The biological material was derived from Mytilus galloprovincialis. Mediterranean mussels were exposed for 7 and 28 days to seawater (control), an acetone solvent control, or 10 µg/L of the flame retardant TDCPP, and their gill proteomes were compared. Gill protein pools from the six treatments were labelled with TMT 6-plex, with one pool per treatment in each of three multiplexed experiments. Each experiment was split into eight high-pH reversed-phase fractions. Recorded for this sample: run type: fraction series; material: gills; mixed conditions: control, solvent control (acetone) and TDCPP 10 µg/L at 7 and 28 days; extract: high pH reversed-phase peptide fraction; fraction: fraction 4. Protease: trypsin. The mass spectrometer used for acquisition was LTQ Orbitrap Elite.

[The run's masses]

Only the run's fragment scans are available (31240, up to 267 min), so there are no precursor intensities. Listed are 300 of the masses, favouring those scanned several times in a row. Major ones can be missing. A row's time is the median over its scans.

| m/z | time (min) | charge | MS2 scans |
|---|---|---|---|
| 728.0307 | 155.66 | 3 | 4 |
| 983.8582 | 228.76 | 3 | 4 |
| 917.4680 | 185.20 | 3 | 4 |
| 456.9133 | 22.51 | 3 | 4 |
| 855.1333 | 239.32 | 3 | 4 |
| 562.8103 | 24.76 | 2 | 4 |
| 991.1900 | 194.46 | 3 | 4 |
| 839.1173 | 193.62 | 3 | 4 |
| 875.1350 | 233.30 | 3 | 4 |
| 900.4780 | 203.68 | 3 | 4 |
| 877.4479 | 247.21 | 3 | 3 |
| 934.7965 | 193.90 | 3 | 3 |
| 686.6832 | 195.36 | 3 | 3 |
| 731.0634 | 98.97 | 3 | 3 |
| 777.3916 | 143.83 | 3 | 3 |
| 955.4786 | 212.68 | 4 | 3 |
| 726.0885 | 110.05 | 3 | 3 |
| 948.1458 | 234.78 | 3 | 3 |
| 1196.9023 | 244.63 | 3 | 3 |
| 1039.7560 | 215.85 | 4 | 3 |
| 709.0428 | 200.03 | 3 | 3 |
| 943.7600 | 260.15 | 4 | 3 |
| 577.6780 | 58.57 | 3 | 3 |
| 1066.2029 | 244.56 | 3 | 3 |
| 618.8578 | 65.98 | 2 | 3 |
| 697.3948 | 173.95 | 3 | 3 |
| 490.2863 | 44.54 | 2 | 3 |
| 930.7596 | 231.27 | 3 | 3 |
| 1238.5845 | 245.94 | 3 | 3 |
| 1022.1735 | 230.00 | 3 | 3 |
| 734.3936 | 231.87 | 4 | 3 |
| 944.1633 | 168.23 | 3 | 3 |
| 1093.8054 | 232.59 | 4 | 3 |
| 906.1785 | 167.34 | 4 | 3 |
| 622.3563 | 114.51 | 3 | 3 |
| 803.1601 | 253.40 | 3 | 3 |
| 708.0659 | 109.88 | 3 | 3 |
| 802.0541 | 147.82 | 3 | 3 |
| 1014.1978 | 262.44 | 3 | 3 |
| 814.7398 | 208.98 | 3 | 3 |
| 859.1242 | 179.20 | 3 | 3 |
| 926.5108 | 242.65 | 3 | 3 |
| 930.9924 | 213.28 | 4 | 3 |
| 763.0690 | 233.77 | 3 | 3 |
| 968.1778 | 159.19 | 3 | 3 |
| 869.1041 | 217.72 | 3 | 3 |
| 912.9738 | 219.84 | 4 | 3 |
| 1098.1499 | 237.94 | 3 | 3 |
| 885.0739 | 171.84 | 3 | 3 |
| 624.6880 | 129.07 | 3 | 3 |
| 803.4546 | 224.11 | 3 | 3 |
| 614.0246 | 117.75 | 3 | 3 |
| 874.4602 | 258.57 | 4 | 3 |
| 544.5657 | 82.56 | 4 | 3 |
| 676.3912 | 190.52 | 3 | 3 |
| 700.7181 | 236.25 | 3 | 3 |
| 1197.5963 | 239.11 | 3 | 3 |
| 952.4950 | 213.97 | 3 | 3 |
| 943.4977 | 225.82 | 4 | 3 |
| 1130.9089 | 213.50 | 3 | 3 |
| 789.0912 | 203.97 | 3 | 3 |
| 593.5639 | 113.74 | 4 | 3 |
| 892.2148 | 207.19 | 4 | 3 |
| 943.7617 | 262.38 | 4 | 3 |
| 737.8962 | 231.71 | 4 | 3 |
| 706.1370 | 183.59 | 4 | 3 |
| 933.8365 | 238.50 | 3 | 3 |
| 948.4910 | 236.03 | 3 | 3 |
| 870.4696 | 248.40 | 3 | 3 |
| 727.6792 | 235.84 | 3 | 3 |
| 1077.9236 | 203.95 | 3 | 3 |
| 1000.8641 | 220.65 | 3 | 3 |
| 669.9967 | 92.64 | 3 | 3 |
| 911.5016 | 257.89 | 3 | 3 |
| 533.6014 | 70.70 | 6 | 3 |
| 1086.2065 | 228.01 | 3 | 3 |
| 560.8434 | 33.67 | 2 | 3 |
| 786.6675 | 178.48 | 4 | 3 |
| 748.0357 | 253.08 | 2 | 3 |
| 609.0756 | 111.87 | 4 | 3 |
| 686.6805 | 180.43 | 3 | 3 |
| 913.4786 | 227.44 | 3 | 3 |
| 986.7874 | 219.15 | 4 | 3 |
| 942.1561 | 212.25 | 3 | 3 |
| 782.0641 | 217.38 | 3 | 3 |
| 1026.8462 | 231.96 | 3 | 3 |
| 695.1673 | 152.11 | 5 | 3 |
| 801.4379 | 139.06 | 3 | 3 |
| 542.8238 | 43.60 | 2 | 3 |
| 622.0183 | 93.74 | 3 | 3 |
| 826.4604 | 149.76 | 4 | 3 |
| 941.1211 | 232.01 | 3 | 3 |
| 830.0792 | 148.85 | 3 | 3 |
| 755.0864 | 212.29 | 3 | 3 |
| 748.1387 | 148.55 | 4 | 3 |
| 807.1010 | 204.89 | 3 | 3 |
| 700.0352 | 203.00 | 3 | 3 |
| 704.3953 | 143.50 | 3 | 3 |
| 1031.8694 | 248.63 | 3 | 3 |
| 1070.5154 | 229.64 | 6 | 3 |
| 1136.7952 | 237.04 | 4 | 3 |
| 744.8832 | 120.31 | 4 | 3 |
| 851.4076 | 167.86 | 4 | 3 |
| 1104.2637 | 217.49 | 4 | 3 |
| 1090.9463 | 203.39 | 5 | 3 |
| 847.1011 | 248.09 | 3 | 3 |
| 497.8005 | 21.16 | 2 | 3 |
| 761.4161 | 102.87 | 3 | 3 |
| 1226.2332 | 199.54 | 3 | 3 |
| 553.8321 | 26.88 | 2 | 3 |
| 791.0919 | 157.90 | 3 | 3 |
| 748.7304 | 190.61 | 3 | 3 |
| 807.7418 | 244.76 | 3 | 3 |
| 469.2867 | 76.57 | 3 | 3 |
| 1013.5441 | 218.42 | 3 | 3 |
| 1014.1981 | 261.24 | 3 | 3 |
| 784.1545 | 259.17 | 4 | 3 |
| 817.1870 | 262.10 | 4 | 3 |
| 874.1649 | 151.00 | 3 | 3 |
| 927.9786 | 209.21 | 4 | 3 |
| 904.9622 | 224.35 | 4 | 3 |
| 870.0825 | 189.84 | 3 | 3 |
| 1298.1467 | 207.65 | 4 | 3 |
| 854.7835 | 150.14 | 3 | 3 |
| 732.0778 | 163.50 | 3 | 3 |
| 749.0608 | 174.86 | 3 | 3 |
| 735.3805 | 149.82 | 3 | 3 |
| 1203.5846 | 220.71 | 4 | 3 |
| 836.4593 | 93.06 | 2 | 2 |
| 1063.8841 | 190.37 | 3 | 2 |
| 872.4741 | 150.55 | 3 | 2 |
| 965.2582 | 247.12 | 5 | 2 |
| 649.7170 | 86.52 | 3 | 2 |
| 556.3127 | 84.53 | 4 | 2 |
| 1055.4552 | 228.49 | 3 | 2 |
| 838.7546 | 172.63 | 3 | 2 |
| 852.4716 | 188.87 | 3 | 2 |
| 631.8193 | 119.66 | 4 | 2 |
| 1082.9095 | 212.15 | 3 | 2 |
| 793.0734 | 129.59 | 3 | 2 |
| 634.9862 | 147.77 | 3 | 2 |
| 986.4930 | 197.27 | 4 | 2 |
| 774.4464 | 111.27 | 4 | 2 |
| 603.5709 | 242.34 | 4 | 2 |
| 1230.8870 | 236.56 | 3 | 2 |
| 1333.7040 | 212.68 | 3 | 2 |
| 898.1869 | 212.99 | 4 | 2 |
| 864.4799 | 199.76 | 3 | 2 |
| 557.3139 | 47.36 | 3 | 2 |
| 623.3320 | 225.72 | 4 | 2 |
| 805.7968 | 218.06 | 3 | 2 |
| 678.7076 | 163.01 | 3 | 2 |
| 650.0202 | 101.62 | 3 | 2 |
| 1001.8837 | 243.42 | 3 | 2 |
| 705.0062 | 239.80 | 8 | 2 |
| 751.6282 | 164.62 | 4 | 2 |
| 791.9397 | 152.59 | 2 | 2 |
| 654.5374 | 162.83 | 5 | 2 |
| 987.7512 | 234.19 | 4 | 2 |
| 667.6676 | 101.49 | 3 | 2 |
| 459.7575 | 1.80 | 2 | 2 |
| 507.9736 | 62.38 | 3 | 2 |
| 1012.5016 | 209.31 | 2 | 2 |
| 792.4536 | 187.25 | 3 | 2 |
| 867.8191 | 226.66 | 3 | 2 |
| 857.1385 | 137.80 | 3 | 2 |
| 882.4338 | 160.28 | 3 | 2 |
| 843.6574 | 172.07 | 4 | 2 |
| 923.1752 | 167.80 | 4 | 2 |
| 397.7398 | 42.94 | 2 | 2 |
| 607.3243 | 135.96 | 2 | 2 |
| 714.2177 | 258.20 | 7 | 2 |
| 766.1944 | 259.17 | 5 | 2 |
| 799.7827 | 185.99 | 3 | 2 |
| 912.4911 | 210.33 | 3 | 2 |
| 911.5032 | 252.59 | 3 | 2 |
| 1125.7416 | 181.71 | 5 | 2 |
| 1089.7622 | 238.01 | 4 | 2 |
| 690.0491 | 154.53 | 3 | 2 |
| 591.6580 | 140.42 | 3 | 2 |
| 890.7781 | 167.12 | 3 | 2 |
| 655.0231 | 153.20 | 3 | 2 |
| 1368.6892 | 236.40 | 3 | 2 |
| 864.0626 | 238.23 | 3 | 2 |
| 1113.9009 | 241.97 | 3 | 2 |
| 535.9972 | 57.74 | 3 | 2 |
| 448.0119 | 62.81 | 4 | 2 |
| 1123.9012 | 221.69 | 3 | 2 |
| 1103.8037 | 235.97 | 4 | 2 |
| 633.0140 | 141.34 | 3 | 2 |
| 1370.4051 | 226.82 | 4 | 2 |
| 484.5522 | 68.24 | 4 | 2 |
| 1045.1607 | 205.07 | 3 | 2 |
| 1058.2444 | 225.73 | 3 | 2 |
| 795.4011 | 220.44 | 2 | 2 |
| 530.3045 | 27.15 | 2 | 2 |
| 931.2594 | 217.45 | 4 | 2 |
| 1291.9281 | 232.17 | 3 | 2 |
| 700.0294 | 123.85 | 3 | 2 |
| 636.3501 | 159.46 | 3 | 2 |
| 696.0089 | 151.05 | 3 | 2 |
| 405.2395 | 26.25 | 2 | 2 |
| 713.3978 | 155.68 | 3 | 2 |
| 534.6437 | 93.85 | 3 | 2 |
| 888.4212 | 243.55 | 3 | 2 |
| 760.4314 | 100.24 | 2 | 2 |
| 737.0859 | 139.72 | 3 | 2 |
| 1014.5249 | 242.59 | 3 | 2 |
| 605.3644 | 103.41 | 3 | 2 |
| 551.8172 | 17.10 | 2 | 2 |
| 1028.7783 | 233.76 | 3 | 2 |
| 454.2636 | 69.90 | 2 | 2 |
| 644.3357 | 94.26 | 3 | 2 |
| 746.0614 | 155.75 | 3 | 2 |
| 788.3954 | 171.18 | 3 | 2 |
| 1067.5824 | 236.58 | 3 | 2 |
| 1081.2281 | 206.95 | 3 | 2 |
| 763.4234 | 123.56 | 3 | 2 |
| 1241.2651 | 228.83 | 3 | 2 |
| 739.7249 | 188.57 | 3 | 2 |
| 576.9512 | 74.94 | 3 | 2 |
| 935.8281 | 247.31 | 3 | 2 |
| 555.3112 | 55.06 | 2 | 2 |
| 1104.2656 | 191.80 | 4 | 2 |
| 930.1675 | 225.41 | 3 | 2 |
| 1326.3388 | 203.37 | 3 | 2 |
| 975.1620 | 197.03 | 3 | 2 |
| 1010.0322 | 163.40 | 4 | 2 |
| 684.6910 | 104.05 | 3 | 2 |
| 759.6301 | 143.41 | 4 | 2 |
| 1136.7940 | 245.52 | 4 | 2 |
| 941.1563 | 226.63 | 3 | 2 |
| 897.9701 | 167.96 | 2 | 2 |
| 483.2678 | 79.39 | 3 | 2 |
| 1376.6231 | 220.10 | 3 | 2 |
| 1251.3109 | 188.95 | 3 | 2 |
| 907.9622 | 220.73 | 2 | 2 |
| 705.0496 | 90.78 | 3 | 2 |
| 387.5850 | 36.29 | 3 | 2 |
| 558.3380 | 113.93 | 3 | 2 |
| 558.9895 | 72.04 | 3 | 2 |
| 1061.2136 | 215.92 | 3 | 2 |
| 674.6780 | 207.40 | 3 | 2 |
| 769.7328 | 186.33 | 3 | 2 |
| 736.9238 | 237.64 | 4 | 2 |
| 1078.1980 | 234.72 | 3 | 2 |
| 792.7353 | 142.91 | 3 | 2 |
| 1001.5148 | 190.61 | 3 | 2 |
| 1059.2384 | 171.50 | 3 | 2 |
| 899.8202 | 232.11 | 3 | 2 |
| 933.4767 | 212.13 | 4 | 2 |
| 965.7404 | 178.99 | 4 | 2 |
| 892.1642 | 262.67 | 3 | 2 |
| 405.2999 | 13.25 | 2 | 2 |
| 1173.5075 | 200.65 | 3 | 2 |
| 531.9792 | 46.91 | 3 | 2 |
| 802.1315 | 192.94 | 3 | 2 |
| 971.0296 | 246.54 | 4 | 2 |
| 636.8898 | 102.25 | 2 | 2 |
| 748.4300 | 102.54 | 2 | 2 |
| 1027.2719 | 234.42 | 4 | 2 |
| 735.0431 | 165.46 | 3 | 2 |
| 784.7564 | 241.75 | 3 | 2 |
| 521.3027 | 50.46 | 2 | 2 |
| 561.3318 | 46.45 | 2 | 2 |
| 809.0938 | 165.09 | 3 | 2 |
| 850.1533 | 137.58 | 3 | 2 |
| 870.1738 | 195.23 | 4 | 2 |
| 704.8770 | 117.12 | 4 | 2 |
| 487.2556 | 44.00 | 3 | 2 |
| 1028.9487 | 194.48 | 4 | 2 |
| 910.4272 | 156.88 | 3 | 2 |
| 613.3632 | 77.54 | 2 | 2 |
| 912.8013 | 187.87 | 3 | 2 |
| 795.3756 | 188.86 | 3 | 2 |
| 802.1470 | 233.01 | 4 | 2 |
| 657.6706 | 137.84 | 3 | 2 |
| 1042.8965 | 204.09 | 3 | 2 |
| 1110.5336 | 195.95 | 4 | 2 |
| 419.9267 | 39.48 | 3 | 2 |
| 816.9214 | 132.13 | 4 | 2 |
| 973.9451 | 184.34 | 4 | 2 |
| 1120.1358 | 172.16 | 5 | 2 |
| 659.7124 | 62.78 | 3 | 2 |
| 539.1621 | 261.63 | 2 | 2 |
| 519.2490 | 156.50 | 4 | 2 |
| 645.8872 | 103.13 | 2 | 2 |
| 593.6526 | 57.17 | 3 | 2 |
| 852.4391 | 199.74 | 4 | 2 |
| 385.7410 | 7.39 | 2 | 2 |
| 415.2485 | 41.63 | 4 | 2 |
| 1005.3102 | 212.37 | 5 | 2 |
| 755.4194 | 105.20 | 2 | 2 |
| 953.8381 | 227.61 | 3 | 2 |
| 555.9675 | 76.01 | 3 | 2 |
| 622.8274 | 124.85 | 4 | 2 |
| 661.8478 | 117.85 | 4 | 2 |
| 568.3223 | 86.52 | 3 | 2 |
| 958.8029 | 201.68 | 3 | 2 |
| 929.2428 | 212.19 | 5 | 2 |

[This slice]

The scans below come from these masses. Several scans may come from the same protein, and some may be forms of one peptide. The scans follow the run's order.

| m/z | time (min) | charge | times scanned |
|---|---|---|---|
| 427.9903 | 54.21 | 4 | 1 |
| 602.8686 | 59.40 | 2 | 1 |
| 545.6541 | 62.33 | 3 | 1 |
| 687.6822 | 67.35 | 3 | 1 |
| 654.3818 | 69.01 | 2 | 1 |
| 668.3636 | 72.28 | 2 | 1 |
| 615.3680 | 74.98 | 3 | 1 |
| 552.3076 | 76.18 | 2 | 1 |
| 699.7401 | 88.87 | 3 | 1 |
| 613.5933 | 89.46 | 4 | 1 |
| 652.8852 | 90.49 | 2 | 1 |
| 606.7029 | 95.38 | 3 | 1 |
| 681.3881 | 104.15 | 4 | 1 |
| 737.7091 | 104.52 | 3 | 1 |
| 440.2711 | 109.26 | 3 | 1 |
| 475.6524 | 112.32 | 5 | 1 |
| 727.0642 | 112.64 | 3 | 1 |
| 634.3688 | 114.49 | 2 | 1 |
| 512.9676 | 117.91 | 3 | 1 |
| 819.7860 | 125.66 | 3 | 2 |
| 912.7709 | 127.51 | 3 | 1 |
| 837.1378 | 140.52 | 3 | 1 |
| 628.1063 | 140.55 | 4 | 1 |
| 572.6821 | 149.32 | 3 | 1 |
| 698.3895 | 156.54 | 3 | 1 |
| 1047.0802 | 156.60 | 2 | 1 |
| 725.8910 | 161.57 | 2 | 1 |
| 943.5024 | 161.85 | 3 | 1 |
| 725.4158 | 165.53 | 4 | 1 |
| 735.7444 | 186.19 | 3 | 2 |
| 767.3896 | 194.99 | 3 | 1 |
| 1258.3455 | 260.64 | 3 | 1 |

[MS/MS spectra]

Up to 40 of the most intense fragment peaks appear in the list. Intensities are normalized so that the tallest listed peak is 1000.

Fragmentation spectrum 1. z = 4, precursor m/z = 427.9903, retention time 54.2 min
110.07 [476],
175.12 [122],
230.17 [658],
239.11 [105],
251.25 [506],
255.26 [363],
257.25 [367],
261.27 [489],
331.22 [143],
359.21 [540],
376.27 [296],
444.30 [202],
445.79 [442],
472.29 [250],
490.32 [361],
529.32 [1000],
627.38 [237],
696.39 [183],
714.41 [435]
Leading candidate: (+229.16)-ELGLDTHSHNK(+229.16) [secure]
Assignments:
ion	m/z
H immonium	110.07
cleaved tag	230.17
internal TH	239.11
a1	331.22
b1	359.21
y1	376.27
a2	444.30
b2	472.29
y2	490.32
b3	529.32
y3	627.38
y4	714.41

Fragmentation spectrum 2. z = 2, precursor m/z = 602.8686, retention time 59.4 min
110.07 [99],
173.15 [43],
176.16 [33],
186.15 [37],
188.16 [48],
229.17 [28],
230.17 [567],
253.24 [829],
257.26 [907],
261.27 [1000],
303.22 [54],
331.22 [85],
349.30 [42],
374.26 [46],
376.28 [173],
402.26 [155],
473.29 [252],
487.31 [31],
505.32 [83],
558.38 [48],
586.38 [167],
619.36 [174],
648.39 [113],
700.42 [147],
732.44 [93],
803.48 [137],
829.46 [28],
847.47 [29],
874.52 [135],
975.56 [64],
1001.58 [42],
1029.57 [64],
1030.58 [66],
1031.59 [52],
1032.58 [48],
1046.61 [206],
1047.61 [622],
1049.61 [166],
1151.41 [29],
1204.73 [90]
Leading candidate: (+229.16)-TAAINEK(+229.16) [secure]
Assignments:
ion	m/z
cleaved tag	230.17
a1	303.22
b1	331.22
a2	374.26
y1	376.28
b2	402.26
b3	473.29
y2-H2O	487.31
y2	505.32
a4	558.38
b4	586.38
y3	619.36
b5	700.42
y4	732.44
y5	803.48
b6	829.46
y6	874.52
prec	1204.73

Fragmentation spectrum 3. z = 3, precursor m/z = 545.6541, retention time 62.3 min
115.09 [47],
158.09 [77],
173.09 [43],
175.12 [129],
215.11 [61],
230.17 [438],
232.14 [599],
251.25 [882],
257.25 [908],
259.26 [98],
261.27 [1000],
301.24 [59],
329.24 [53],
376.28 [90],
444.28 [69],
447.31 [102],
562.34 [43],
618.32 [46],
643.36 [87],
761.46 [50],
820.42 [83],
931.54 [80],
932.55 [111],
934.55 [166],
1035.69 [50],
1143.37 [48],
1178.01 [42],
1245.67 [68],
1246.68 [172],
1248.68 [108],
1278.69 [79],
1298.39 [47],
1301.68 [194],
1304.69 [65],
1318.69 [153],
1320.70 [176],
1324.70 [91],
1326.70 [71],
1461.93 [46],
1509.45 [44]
Leading candidate: (+229.16)-VK(+229.16)ETTTLGDGR [secure]
Assignments:
ion	m/z
y1-NH3	158.09
y1	175.12
y2-NH3	215.11
cleaved tag	230.17
y2	232.14
a1	301.24
b1	329.24
y6	618.32
y8	820.42

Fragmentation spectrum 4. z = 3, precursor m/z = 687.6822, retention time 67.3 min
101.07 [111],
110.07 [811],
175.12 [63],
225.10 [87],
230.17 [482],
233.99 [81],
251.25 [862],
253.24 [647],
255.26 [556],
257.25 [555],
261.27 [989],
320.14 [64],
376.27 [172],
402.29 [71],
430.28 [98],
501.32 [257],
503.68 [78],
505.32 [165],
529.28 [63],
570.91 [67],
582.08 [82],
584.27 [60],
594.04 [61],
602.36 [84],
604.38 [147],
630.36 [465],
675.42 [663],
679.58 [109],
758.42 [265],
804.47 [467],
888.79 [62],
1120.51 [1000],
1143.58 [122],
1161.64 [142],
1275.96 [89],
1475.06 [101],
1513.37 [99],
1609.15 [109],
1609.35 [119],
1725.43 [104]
Leading candidate: (+229.16)-SLAEQC(+57.02)SDHEAVEK(+229.16) [secure]
Assignments:
ion	m/z
Q immonium	101.07
H immonium	110.07
cleaved tag	230.17
y1	376.27
a2	402.29
b2	430.28
b3	501.32
y2	505.32
y3	604.38
b4	630.36
y4	675.42
b5	758.42
y5	804.47
b8	1120.51
y8	1143.58

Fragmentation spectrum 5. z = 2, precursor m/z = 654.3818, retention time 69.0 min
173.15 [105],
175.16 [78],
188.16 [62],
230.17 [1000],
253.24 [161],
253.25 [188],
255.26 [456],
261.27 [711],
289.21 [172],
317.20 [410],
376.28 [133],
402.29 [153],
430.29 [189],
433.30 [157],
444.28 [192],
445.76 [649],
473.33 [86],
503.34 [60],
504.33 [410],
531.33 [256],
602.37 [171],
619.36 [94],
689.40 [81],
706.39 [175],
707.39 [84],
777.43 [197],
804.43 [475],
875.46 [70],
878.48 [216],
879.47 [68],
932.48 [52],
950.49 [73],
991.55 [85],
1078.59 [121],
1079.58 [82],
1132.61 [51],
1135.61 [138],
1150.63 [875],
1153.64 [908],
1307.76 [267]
Leading candidate: (+229.16)-SVSVSADGK(+229.16) [favoured]
Assignments:
ion	m/z
cleaved tag	230.17
a1	289.21
b1	317.20
y1	376.28
y2	433.30
b4	602.37
y4	619.36
b5	689.40
y5	706.39
b7	875.46
b8	932.48
prec	1307.76

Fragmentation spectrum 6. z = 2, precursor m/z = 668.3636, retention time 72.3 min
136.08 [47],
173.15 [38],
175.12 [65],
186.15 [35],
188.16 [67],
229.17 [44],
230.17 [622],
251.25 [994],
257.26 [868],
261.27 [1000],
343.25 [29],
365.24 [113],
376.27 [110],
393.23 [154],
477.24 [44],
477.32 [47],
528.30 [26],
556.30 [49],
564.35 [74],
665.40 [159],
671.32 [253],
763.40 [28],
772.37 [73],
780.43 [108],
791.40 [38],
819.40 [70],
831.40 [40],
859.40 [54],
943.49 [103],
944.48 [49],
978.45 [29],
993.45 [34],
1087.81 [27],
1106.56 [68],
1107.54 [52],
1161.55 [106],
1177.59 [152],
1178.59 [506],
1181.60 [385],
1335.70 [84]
Leading candidate: (+229.16)-YYDTSTK(+229.16) [secure]
Assignments:
ion	m/z
Y immonium	136.08
cleaved tag	230.17
a1	365.24
y1	376.27
b1	393.23
y2	477.32
a2	528.30
b2	556.30
y3	564.35
y4	665.40
b3	671.32
y5-NH3	763.40
b4	772.37
y5	780.43
a5	831.40
b5	859.40
y6	943.49

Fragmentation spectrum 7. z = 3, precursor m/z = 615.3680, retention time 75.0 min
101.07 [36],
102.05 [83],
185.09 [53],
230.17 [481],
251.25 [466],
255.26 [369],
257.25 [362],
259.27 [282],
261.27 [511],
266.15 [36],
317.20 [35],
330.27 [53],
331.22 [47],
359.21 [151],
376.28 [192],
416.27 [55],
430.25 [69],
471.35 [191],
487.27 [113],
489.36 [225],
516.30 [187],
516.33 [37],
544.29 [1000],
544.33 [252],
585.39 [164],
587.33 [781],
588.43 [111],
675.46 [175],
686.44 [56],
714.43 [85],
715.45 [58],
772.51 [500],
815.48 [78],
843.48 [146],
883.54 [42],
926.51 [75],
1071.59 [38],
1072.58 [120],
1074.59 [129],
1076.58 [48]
Leading candidate: K(+229.16)LNEETQPSVLK(+229.16) [probable]
Assignments:
ion	m/z
Q immonium	101.07
E immonium	102.05
cleaved tag	230.17
a1	330.27
y1	376.28
b2	471.35
y2	489.36
b3	585.39
y3	588.43
y4	675.46
a4	686.44
b4	714.43
y5	772.51
a5	815.48
b5	843.48
y6-NH3	883.54
b6-H2O	926.51
b7	1072.58

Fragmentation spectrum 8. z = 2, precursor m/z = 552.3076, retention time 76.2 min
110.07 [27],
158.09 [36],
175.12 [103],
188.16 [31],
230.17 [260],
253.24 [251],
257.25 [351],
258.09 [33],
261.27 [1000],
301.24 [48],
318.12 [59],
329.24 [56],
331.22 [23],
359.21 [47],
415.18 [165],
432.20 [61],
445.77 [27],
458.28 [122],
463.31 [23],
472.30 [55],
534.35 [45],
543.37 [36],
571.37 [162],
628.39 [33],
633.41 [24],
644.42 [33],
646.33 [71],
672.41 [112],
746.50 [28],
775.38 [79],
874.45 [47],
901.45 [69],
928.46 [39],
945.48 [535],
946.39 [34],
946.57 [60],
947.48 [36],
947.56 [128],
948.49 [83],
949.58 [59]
Leading candidate: (+229.16)-VELTPC(+57.02)R [probable]
Assignments:
ion	m/z
y1-NH3	158.09
y1	175.12
cleaved tag	230.17
a1	301.24
y2-NH3	318.12
b1	329.24
y3-NH3	415.18
y3	432.20
b2	458.28
a3	543.37
b3	571.37
a4	644.42
y5	646.33
b4	672.41
y6	775.38

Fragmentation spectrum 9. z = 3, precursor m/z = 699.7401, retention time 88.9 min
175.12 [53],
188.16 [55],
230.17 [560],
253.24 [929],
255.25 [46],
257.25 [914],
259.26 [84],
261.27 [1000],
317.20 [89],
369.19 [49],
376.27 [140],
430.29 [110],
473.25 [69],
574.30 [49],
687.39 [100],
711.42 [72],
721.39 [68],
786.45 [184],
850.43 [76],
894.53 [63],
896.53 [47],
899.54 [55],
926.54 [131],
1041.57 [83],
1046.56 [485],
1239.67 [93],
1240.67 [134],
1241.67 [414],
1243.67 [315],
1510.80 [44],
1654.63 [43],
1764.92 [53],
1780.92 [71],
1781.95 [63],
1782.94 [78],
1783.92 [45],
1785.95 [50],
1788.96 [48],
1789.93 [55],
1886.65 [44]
Leading candidate: (+229.16)-SIYTK(+229.16)PVESEEK(+229.16) [probable]
Assignments:
ion	m/z
cleaved tag	230.17
b1	317.20
y1	376.27
b2	430.29
y4	721.39
y5	850.43
y7	1046.56

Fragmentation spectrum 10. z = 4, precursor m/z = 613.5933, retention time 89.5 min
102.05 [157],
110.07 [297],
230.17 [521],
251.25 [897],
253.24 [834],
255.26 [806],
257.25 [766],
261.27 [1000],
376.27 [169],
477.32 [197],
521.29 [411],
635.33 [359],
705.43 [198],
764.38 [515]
Leading candidate: (+229.16)-YQNEPYEVHK(+229.16)DITK(+229.16) [probable]
Assignments:
ion	m/z
E immonium	102.05
H immonium	110.07
cleaved tag	230.17
y1	376.27
y2	477.32
b2	521.29
b3	635.33
y4	705.43
b4	764.38

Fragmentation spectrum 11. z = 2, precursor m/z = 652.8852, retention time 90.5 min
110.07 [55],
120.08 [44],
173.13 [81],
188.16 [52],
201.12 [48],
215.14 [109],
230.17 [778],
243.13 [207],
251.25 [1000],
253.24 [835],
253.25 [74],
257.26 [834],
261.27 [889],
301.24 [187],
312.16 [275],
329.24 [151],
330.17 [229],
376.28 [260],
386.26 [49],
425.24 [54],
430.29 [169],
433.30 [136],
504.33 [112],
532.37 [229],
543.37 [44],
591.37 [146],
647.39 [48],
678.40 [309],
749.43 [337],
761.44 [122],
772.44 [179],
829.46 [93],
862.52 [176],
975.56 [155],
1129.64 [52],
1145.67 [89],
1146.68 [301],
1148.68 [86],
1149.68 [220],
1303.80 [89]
Leading candidate: LESIIASSAGK(+229.16) [secure]
Assignments:
ion	m/z
a2	215.14
cleaved tag	230.17
b2	243.13
b3-H2O	312.16
b3	330.17
y1	376.28
b4-H2O	425.24
y2	433.30
y3	504.33
y4	591.37
y5	678.40
y6	749.43
y7	862.52

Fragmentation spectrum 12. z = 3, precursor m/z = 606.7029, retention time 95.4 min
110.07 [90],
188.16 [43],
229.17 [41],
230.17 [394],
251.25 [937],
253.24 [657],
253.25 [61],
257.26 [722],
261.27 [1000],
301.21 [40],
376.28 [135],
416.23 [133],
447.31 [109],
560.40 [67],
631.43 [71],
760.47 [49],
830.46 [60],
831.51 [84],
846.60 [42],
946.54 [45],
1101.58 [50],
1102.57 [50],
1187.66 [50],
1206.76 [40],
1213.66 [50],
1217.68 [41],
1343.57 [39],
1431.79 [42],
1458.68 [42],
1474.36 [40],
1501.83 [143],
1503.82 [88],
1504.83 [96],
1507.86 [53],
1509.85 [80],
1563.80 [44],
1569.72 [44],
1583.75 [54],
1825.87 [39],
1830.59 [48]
Leading candidate: (+229.16)-ADVK(+229.16)DAEAIAK(+229.16) [probable]
Assignments:
ion	m/z
cleaved tag	230.17
b1	301.21
y1	376.28
b2	416.23
y2	447.31
y3	560.40
y4	631.43
y5	760.47
y6	831.51
y7	946.54
b7	1187.66

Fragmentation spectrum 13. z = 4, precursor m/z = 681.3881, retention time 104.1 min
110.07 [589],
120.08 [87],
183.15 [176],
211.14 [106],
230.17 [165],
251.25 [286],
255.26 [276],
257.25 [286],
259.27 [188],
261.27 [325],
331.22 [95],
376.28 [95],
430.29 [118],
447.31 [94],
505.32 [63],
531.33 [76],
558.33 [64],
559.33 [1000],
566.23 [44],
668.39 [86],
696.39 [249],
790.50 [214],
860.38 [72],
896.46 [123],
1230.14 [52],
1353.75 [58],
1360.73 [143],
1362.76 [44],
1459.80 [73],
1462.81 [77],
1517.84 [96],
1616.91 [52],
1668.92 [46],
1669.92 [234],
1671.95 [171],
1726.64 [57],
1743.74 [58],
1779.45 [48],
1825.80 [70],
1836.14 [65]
Leading candidate: (+229.16)-TVEHAEPIVTNVQERPFVAK(+229.16) [secure]
Assignments:
ion	m/z
H immonium	110.07
F immonium	120.08
internal PI-CO	183.15
internal PI	211.14
cleaved tag	230.17
b1	331.22
y1	376.28
b2	430.29
y2	447.31
a3	531.33
b3	559.33
a4	668.39
b4	696.39
y5	790.50
b6	896.46
y11	1517.84
y12	1616.91

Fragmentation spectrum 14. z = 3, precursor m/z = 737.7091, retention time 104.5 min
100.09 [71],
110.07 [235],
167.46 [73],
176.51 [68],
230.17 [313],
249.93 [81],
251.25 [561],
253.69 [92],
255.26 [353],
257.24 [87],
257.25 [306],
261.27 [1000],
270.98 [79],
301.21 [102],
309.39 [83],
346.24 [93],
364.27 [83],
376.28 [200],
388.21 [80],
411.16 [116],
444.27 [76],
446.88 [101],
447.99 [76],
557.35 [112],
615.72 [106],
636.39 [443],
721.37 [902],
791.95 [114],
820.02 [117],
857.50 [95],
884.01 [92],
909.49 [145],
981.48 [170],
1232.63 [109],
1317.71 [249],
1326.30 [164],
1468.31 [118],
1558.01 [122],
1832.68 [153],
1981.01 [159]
Leading candidate: (+229.16)-AGTFDPYPSHSADPYK(+229.16) [probable]
Assignments:
ion	m/z
H immonium	110.07
cleaved tag	230.17
b1	301.21
y1	376.28
internal HSAD	411.16
y3	636.39
b5	721.37
y6	909.49
b7	981.48

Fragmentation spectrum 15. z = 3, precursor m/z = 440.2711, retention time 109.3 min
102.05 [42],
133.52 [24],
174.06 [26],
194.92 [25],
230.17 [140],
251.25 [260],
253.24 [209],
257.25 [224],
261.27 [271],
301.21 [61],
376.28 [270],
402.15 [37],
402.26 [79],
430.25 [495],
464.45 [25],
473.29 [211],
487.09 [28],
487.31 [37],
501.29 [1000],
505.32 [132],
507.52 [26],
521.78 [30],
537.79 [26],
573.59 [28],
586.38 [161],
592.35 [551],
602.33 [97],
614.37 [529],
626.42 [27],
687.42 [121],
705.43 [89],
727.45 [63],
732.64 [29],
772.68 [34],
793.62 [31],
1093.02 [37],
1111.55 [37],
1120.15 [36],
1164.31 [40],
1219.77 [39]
Leading candidate: (+229.16)-AEALLSEK(+229.16) [secure]
Assignments:
ion	m/z
E immonium	102.05
cleaved tag	230.17
b1	301.21
y1	376.28
a2	402.26
b2	430.25
a3	473.29
y2-H2O	487.31
b3	501.29
y2	505.32
a4	586.38
y3	592.35
b4	614.37
y4-H2O	687.42
y4	705.43
b5	727.45

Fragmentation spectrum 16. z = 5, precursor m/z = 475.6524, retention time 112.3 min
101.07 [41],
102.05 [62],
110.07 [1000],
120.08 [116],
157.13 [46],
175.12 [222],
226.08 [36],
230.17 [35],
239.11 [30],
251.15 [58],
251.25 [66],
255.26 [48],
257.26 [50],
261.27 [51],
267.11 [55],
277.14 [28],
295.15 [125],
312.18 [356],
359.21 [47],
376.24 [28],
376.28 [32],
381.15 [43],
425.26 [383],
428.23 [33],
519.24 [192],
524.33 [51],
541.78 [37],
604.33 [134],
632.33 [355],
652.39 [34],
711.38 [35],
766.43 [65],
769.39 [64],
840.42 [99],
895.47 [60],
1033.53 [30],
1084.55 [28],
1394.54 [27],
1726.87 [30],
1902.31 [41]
Leading candidate: (+229.16)-EC(+57.02)LHALEFLHENQVIHR [secure]
Assignments:
ion	m/z
Q immonium	101.07
E immonium	102.05
H immonium	110.07
F immonium	120.08
y1	175.12
cleaved tag	230.17
internal HE-CO	239.11
internal LH	251.15
internal HE	267.11
y2-NH3	295.15
y2	312.18
b1	359.21
internal HEN	381.15
y3	425.26
b2	519.24
y4	524.33
b7²⁺	541.78
a3	604.33
b3	632.33
y5	652.39
y6	766.43
b4	769.39
b5	840.42
y7	895.47

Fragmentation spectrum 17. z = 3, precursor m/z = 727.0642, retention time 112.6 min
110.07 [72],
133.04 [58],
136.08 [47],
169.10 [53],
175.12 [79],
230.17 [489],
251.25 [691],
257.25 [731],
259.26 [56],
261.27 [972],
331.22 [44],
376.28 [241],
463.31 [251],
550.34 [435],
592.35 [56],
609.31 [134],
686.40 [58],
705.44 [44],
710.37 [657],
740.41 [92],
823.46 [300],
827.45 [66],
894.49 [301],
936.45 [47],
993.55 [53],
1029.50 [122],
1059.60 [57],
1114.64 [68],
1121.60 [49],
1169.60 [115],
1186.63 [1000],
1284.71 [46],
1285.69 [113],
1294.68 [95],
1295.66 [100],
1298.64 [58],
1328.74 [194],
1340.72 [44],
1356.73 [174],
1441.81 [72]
Leading candidate: (+229.16)-ERLESLNDVALC(+57.02)SSK(+229.16) [secure]
Assignments:
ion	m/z
C(cam) immonium	133.04
cleaved tag	230.17
a1	331.22
y1	376.28
y2	463.31
y3	550.34
y4	710.37
b4-NH3	740.41
y5	823.46
b5-NH3	827.45
y6	894.49
y7	993.55
b8-NH3	1169.60
b8	1186.63
b9	1285.69
a10	1328.74
b10	1356.73

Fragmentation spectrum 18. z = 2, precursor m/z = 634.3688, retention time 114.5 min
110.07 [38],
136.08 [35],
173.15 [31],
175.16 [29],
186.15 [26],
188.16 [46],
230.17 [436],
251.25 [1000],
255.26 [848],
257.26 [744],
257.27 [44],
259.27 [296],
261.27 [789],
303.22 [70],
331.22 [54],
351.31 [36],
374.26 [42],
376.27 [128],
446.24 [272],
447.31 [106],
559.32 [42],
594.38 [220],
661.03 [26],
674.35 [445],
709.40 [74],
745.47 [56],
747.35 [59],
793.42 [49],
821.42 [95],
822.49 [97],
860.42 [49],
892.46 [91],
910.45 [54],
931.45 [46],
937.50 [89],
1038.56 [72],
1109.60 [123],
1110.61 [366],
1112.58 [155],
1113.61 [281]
Leading candidate: (+229.16)-TDLDFAK(+229.16) [secure]
Assignments:
ion	m/z
cleaved tag	230.17
a1	303.22
b1	331.22
y1	376.27
b2	446.24
y2	447.31
b3	559.32
y3	594.38
b4	674.35
y4	709.40
b5	821.42
y5	822.49
b6	892.46

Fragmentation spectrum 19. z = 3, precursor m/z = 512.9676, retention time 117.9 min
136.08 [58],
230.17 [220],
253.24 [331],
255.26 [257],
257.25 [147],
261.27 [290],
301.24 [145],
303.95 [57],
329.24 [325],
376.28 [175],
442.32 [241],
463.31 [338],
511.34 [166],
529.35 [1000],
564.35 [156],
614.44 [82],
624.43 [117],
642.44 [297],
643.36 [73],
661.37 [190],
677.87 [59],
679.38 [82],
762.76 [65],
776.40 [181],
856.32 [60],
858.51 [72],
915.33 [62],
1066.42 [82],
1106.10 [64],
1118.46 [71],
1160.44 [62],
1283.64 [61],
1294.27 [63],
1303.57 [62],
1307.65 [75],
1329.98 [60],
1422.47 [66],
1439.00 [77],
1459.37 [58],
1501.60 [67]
Leading candidate: (+229.16)-VISLTDDTSK(+229.16) [secure]
Assignments:
ion	m/z
cleaved tag	230.17
a1	301.24
b1	329.24
y1	376.28
b2	442.32
y2	463.31
b3-H2O	511.34
b3	529.35
y3	564.35
a4	614.44
b4-H2O	624.43
b4	642.44
y4-H2O	661.37
y4	679.38
y5-H2O	776.40
b6	858.51

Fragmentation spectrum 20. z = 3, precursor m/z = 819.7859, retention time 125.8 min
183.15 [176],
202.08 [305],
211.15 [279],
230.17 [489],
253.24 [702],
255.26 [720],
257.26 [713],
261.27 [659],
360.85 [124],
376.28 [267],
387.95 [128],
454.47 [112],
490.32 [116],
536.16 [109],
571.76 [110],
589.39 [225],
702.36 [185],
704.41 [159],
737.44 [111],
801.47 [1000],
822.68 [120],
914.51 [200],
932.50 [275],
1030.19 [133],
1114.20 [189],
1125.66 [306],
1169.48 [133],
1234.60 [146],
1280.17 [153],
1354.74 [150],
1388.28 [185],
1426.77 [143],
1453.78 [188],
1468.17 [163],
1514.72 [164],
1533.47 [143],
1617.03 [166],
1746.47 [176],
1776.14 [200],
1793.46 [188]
Leading candidate: SNTPILVNDK(+229.16)DVMPDVNK(+229.16) [probable]
Assignments:
ion	m/z
b2	202.08
cleaved tag	230.17
y1	376.28
y2	490.32
y3	589.39
internal NDK(+229.16)D	702.36
y4	704.41
y5	801.47
y6-H2O	914.51
y6	932.50
b11	1426.77

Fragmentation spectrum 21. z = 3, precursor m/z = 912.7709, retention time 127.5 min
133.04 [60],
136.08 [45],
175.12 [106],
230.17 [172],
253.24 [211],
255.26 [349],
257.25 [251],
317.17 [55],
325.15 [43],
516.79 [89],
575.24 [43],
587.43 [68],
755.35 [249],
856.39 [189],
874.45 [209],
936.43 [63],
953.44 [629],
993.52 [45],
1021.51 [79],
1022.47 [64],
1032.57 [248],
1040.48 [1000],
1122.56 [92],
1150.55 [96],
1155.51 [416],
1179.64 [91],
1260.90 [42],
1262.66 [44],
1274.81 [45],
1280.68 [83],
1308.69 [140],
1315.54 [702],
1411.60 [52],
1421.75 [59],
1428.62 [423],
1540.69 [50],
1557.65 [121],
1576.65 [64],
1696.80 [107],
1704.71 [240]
Leading candidate: (+229.16)-K(+229.16)SENDFELC(+57.02)DSPTGSYSWR [secure]
Assignments:
ion	m/z
C(cam) immonium	133.04
Y immonium	136.08
y1	175.12
cleaved tag	230.17
b5²⁺	516.79
b1	587.43
y6	755.35
y7	856.39
y8-NH3	936.43
y8	953.44
y9-H2O	1022.47
b5	1032.57
y9	1040.48
y10	1155.51
b6	1179.64
a7	1280.68
b7	1308.69
y11	1315.54
y12-NH3	1411.60
y12	1428.62
y13	1557.65

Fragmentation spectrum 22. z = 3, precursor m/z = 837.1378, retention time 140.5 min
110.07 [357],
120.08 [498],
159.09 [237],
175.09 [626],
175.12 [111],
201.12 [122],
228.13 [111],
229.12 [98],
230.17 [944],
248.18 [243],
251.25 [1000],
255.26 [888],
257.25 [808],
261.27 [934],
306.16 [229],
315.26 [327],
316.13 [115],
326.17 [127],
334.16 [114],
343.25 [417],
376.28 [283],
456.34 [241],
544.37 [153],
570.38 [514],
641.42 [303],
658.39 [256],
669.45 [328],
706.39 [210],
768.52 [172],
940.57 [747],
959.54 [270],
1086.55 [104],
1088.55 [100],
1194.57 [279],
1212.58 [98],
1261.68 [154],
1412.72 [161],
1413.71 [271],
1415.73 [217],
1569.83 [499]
Leading candidate: (+229.16)-IINVVGDPIDERGPVNTDK(+229.16) [secure]
Assignments:
ion	m/z
cleaved tag	230.17
a1	315.26
internal DPI	326.17
b1	343.25
y1	376.28
b2	456.34
b3	570.38
b4	669.45
y4	706.39
b5	768.52
b7	940.57
y7	959.54

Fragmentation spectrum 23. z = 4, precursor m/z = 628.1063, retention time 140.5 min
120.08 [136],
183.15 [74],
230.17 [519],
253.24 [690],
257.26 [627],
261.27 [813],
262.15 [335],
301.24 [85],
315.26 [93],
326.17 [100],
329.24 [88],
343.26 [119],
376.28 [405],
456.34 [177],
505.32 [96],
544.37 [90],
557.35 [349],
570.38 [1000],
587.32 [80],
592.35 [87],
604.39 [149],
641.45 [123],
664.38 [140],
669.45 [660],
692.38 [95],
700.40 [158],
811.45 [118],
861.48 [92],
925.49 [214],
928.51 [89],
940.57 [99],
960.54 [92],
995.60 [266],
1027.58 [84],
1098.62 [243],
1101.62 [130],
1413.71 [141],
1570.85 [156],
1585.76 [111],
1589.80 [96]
Same neutral mass as scan 22, at another charge and at about the same time. The peaks in common include scan 22's b1, b2, b3, b4, b7 and y1.
Leading candidate: (+229.16)-IINVVGDPIDERGPVNTDK(+229.16) [probable]
Assignments:
ion	m/z
cleaved tag	230.17
a1	315.26
internal DPI	326.17
b1	343.26
y1	376.28
b2	456.34
b3	570.38
y3	592.35
a4	641.45
b4	669.45
b7	940.57
y8-NH3	1098.62

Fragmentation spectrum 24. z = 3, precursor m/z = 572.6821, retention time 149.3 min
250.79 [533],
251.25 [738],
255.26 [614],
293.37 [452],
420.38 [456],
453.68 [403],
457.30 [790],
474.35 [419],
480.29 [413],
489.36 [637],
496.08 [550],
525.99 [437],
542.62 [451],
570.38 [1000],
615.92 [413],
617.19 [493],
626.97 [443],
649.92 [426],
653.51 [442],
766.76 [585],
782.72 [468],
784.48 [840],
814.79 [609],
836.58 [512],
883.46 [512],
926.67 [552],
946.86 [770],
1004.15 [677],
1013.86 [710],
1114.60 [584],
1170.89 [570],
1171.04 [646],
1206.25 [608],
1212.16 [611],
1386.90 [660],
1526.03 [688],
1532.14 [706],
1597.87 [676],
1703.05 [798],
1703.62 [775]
Leading candidate: (+229.16)-NIIVDESNILK(+229.16) [secure]
Assignments:
ion	m/z
b2	457.30
y2	489.36
b3	570.38
b5	784.48
b8	1114.60

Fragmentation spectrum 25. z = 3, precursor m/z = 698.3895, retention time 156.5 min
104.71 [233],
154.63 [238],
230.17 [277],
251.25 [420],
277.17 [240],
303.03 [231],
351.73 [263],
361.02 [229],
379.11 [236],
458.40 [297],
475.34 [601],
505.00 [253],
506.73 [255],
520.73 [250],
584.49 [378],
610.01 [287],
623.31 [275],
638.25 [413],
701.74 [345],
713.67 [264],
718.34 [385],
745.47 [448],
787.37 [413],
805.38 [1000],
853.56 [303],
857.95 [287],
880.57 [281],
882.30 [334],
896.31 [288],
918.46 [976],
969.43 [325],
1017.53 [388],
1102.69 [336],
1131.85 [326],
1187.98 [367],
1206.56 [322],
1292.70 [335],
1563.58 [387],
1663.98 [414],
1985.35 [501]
Leading candidate: (+229.16)-EETESLVSPFGNVVK(+229.16) [probable]
Assignments:
ion	m/z
cleaved tag	230.17
y2	475.34
b4	718.34
y5	745.47
b5-H2O	787.37
b5	805.38
b6	918.46
b7	1017.53

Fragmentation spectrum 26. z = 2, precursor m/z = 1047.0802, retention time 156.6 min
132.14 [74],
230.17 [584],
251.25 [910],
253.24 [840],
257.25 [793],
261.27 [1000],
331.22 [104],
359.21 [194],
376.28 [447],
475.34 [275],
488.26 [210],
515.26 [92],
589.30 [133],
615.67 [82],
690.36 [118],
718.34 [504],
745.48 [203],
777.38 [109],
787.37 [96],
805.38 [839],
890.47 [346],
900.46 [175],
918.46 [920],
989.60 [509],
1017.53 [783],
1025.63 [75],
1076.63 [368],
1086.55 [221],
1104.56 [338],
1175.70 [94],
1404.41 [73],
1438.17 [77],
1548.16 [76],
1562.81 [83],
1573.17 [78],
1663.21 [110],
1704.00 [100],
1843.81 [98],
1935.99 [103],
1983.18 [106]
Same neutral mass as scan 25, in a different charge state and at about the same time. Recurring here: scan 25's b4, b5, b6, b7, y2 and y5.
Leading candidate: (+229.16)-EETESLVSPFGNVVK(+229.16) [secure]
Assignments:
ion	m/z
cleaved tag	230.17
a1	331.22
b1	359.21
y1	376.28
y2	475.34
b2	488.26
internal PFGNV	515.26
b3	589.30
a4	690.36
b4	718.34
y5	745.48
a5	777.38
b5-H2O	787.37
b5	805.38
a6	890.47
b6-H2O	900.46
b6	918.46
y7	989.60
b7	1017.53
y8	1076.63
b8-H2O	1086.55
b8	1104.56
y9	1175.70

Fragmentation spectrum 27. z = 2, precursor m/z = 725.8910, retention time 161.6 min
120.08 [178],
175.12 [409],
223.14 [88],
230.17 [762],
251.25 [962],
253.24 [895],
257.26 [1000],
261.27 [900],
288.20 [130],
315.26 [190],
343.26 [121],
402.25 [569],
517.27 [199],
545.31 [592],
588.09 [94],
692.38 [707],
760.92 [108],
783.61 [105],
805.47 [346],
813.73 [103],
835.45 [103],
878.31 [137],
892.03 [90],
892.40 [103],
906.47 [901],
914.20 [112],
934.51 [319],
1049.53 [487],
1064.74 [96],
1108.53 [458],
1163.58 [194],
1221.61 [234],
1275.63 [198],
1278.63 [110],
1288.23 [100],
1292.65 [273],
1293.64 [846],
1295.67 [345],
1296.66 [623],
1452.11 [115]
Leading candidate: (+229.16)-LSDFLEDNIR [secure]
Assignments:
ion	m/z
F immonium	120.08
y1	175.12
cleaved tag	230.17
y2	288.20
a1	315.26
b1	343.26
y3	402.25
y4	517.27
b3	545.31
b4	692.38
b5	805.47
y7	906.47
b6	934.51
b7	1049.53
y9	1108.53
b8	1163.58

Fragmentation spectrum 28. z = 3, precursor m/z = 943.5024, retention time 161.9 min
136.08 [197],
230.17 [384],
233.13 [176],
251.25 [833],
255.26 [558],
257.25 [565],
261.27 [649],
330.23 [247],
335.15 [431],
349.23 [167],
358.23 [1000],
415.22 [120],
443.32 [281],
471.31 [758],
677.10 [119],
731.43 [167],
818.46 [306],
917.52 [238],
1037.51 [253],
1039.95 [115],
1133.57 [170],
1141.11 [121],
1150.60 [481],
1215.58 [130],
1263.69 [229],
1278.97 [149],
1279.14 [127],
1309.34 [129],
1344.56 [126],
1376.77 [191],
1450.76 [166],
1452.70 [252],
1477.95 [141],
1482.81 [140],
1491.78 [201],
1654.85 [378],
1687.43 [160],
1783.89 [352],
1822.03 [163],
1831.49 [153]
Leading candidate: (+229.16)-QIPYSVQEYDLLLTEK(+229.16)DC(+57.02)R [secure]
Assignments:
ion	m/z
Y immonium	136.08
cleaved tag	230.17
a1	330.23
y2	335.15
b1	358.23
a2	443.32
b2	471.31
b4	731.43
b5	818.46
b6	917.52
y6	1037.51
y7-NH3	1133.57
y7	1150.60
y8	1263.69
y9	1376.77
b10	1452.70
y10	1491.78
y11	1654.85
y12	1783.89

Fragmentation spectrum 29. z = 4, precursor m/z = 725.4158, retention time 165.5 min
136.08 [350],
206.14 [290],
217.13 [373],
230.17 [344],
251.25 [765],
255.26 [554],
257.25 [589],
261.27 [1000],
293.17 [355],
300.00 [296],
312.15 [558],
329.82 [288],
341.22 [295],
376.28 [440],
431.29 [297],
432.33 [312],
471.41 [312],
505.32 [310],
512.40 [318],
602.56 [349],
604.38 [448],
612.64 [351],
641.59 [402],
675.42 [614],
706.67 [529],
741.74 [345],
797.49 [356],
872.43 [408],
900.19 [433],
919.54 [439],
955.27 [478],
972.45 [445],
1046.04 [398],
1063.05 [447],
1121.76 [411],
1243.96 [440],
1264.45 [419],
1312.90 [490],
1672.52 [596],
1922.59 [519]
Leading candidate: no peptide assigned

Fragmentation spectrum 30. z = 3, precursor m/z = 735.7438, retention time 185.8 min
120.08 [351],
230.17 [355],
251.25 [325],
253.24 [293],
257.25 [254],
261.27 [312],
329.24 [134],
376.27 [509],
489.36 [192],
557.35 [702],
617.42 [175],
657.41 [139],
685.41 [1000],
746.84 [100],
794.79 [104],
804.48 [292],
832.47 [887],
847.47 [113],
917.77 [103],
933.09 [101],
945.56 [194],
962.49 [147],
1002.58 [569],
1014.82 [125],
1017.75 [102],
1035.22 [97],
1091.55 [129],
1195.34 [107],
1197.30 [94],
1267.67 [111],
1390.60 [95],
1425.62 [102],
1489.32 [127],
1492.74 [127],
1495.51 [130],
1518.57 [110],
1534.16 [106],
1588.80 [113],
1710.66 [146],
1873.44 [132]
Leading candidate: (+229.16)-VLDQFIGLQDDDQIK(+229.16) [secure]
Assignments:
ion	m/z
F immonium	120.08
cleaved tag	230.17
b1	329.24
y1	376.27
y2	489.36
b3	557.35
y3	617.42
a4	657.41
b4	685.41
a5	804.48
b5	832.47
y5	847.47
b6	945.56
y6	962.49
b7	1002.58
b12	1588.80

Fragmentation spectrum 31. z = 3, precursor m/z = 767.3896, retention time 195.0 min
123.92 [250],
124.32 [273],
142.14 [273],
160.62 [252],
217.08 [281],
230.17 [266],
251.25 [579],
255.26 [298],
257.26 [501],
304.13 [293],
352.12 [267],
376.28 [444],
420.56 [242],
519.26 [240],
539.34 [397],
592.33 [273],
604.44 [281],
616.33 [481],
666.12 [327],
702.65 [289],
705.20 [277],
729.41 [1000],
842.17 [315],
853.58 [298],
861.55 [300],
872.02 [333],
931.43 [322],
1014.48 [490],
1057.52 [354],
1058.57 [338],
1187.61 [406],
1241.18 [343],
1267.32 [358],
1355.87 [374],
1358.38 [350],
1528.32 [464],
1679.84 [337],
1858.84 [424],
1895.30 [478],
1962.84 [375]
Leading candidate: (+229.16)-WAELITDEVADEC(+57.02)YK(+229.16) [secure]
Assignments:
ion	m/z
cleaved tag	230.17
y1	376.28
y2	539.34
b3	616.33
b4	729.41
y6	1014.48
b7	1058.57
b8	1187.61

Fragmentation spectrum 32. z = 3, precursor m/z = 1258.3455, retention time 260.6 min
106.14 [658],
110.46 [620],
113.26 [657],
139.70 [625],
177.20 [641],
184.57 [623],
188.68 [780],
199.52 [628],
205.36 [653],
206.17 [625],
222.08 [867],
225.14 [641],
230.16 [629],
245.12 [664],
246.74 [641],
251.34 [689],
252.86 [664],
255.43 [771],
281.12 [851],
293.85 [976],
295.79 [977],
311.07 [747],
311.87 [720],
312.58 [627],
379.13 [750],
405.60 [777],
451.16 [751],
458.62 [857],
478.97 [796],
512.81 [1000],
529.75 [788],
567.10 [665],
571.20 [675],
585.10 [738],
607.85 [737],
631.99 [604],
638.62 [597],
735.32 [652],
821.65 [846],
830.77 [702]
Leading candidate: none found

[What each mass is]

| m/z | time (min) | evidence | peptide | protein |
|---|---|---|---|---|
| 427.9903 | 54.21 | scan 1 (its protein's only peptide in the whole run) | (+229.16)-ELGLDTHSHNK(+229.16) | Cyclic nucleotide-binding domain-containing protein (A0A8B6H511) (rests on one peptide) |
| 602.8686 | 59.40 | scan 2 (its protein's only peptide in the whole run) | (+229.16)-TAAINEK(+229.16) | Solute carrier family 8 (Sodium/calcium exchanger) (A0A8B6D9R4) (rests on one peptide) |
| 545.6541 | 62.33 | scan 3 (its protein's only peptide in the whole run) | (+229.16)-VK(+229.16)ETTTLGDGR | Death domain-containing protein (A0A8B6G482) (rests on one peptide) |
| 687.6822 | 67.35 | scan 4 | (+229.16)-SLAEQC(+57.02)SDHEAVEK(+229.16) | Stalled ribosome sensor GCN1-like N-terminal domain-containing protein (A0A8B6DES8) |
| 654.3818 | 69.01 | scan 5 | (+229.16)-SVSVSADGK(+229.16) (uncertain) | - |
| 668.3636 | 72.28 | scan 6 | (+229.16)-YYDTSTK(+229.16) | non-specific serine/threonine protein kinase (A0A8B6E2E6) |
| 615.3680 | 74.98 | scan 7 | K(+229.16)LNEETQPSVLK(+229.16) | Glutathione S-transferase sigma 2 (J7IEQ6) |
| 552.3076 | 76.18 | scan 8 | (+229.16)-VELTPC(+57.02)R | Uncharacterized protein (A0A8B6GK39) |
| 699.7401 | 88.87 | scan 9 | (+229.16)-SIYTK(+229.16)PVESEEK(+229.16) | non-specific serine/threonine protein kinase (A0A8B6E2E6) |
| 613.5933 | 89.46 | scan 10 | (+229.16)-YQNEPYEVHK(+229.16)DITK(+229.16) | Cilia-and flagella-associated protein 96 (A0A8B6CAJ7) |
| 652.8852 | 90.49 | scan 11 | LESIIASSAGK(+229.16) | Thioredoxin 1 (A0A8B6E8Z9) |
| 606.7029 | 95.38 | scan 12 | (+229.16)-ADVK(+229.16)DAEAIAK(+229.16) | Stalled ribosome sensor GCN1-like N-terminal domain-containing protein (A0A8B6DES8) |
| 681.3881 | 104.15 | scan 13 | (+229.16)-TVEHAEPIVTNVQERPFVAK(+229.16) | Uncharacterized protein (A0A8B6C9C6) |
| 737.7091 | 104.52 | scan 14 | (+229.16)-AGTFDPYPSHSADPYK(+229.16) | Cilia-and flagella-associated protein 96 (A0A8B6CAJ7) |
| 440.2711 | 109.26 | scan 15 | (+229.16)-AEALLSEK(+229.16) | Insulin-like growth factor 2 mRNA-binding protein 1 (A0A8B6DGX5) |
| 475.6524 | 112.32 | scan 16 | (+229.16)-EC(+57.02)LHALEFLHENQVIHR | non-specific serine/threonine protein kinase (A0A8B6E2E6) |
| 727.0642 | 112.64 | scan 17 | (+229.16)-ERLESLNDVALC(+57.02)SSK(+229.16) | Stalled ribosome sensor GCN1-like N-terminal domain-containing protein (A0A8B6DES8) |
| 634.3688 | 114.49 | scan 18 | (+229.16)-TDLDFAK(+229.16) | Glutathione S-transferase sigma 2 (J7IEQ6) |
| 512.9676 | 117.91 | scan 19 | (+229.16)-VISLTDDTSK(+229.16) | ATP synthase subunit beta (A0A8B6H7T7) |
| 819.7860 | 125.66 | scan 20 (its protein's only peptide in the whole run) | SNTPILVNDK(+229.16)DVMPDVNK(+229.16) | Glucose-6-phosphate isomerase (A0A8B6H328) (rests on one peptide) |
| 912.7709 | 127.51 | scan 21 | (+229.16)-K(+229.16)SENDFELC(+57.02)DSPTGSYSWR | Uncharacterized protein (A0A8B6GK39) |
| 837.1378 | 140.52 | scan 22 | (+229.16)-IINVVGDPIDERGPVNTDK(+229.16) | ATP synthase subunit beta (A0A8B6H7T7) |
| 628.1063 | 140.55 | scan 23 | (+229.16)-IINVVGDPIDERGPVNTDK(+229.16) | ATP synthase subunit beta (A0A8B6H7T7) |
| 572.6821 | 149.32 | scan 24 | (+229.16)-NIIVDESNILK(+229.16) | E2 ubiquitin-conjugating enzyme (A0A8B6HL49) |
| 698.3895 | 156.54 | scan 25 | (+229.16)-EETESLVSPFGNVVK(+229.16) | Insulin-like growth factor 2 mRNA-binding protein 1 (A0A8B6DGX5) |
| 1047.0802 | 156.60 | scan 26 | (+229.16)-EETESLVSPFGNVVK(+229.16) | Insulin-like growth factor 2 mRNA-binding protein 1 (A0A8B6DGX5) |
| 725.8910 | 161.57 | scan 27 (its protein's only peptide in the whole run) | (+229.16)-LSDFLEDNIR | MACPF domain-containing protein (A0A8B6GXS6) (rests on one peptide) |
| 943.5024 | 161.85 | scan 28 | (+229.16)-QIPYSVQEYDLLLTEK(+229.16)DC(+57.02)R | a variant or close relative of NADH dehydrogenase [ubiquinone] 1 alpha subcomplex subunit 6 (A0A8B6BYB8) |
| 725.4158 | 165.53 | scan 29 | unlabelled | - |
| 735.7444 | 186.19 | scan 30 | (+229.16)-VLDQFIGLQDDDQIK(+229.16) | Thioredoxin 1 (A0A8B6E8Z9) |
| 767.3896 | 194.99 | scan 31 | (+229.16)-WAELITDEVADEC(+57.02)YK(+229.16) | NADH dehydrogenase [ubiquinone] 1 alpha subcomplex subunit 6 (A0A8B6BYB8) |
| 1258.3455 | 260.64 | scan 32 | unlabelled | - |

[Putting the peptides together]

- Scans 4, 12 and 17: 3 peptides of Stalled ribosome sensor GCN1-like N-terminal domain-containing protein (MGAL_10B058950, A0A8B6DES8). These scans cover residues 27-41, 327-340 and 659-669 of its 919 residues.
- Scans 6, 9 and 16: 3 peptides of non-specific serine/threonine protein kinase (MGAL_10B034159, A0A8B6E2E6). These scans cover residues 118-124, 199-210 and 354-370 of its 526 residues.
- Scans 7 and 18: 2 peptides of Glutathione S-transferase sigma 2 (J7IEQ6). These scans cover residues 82-88 and 121-132 of its 207 residues.
- Scans 8 and 21: 2 peptides of Uncharacterized protein (MGAL_10B064201, A0A8B6GK39). These scans cover residues 127-133 and 283-301 of its 393 residues.
- Scans 10 and 14: 2 peptides of Cilia-and flagella-associated protein 96 (MGAL_10B061854, A0A8B6CAJ7). These scans cover residues 164-177 and 244-259 of its 311 residues.
- Scans 11 and 30: 2 peptides of Thioredoxin 1 (MGAL_10B034854, A0A8B6E8Z9). These scans cover residues 134-144 and 178-192 of its 200 residues.
- Scans 15, 25 and 26: 2 peptides of Insulin-like growth factor 2 mRNA-binding protein 1 (MGAL_10B074132, A0A8B6DGX5). These scans cover residues 115-129 and 339-346 of its 622 residues.
- Scans 19, 22 and 23: 2 peptides of ATP synthase subunit beta (MGAL_10B034457, A0A8B6H7T7). These scans cover residues 170-188 and 281-290 of its 554 residues.
- Scans 28 and 31: 2 peptides of NADH dehydrogenase [ubiquinone] 1 alpha subcomplex subunit 6 (MGAL_10B010679, A0A8B6BYB8) or of its close relatives.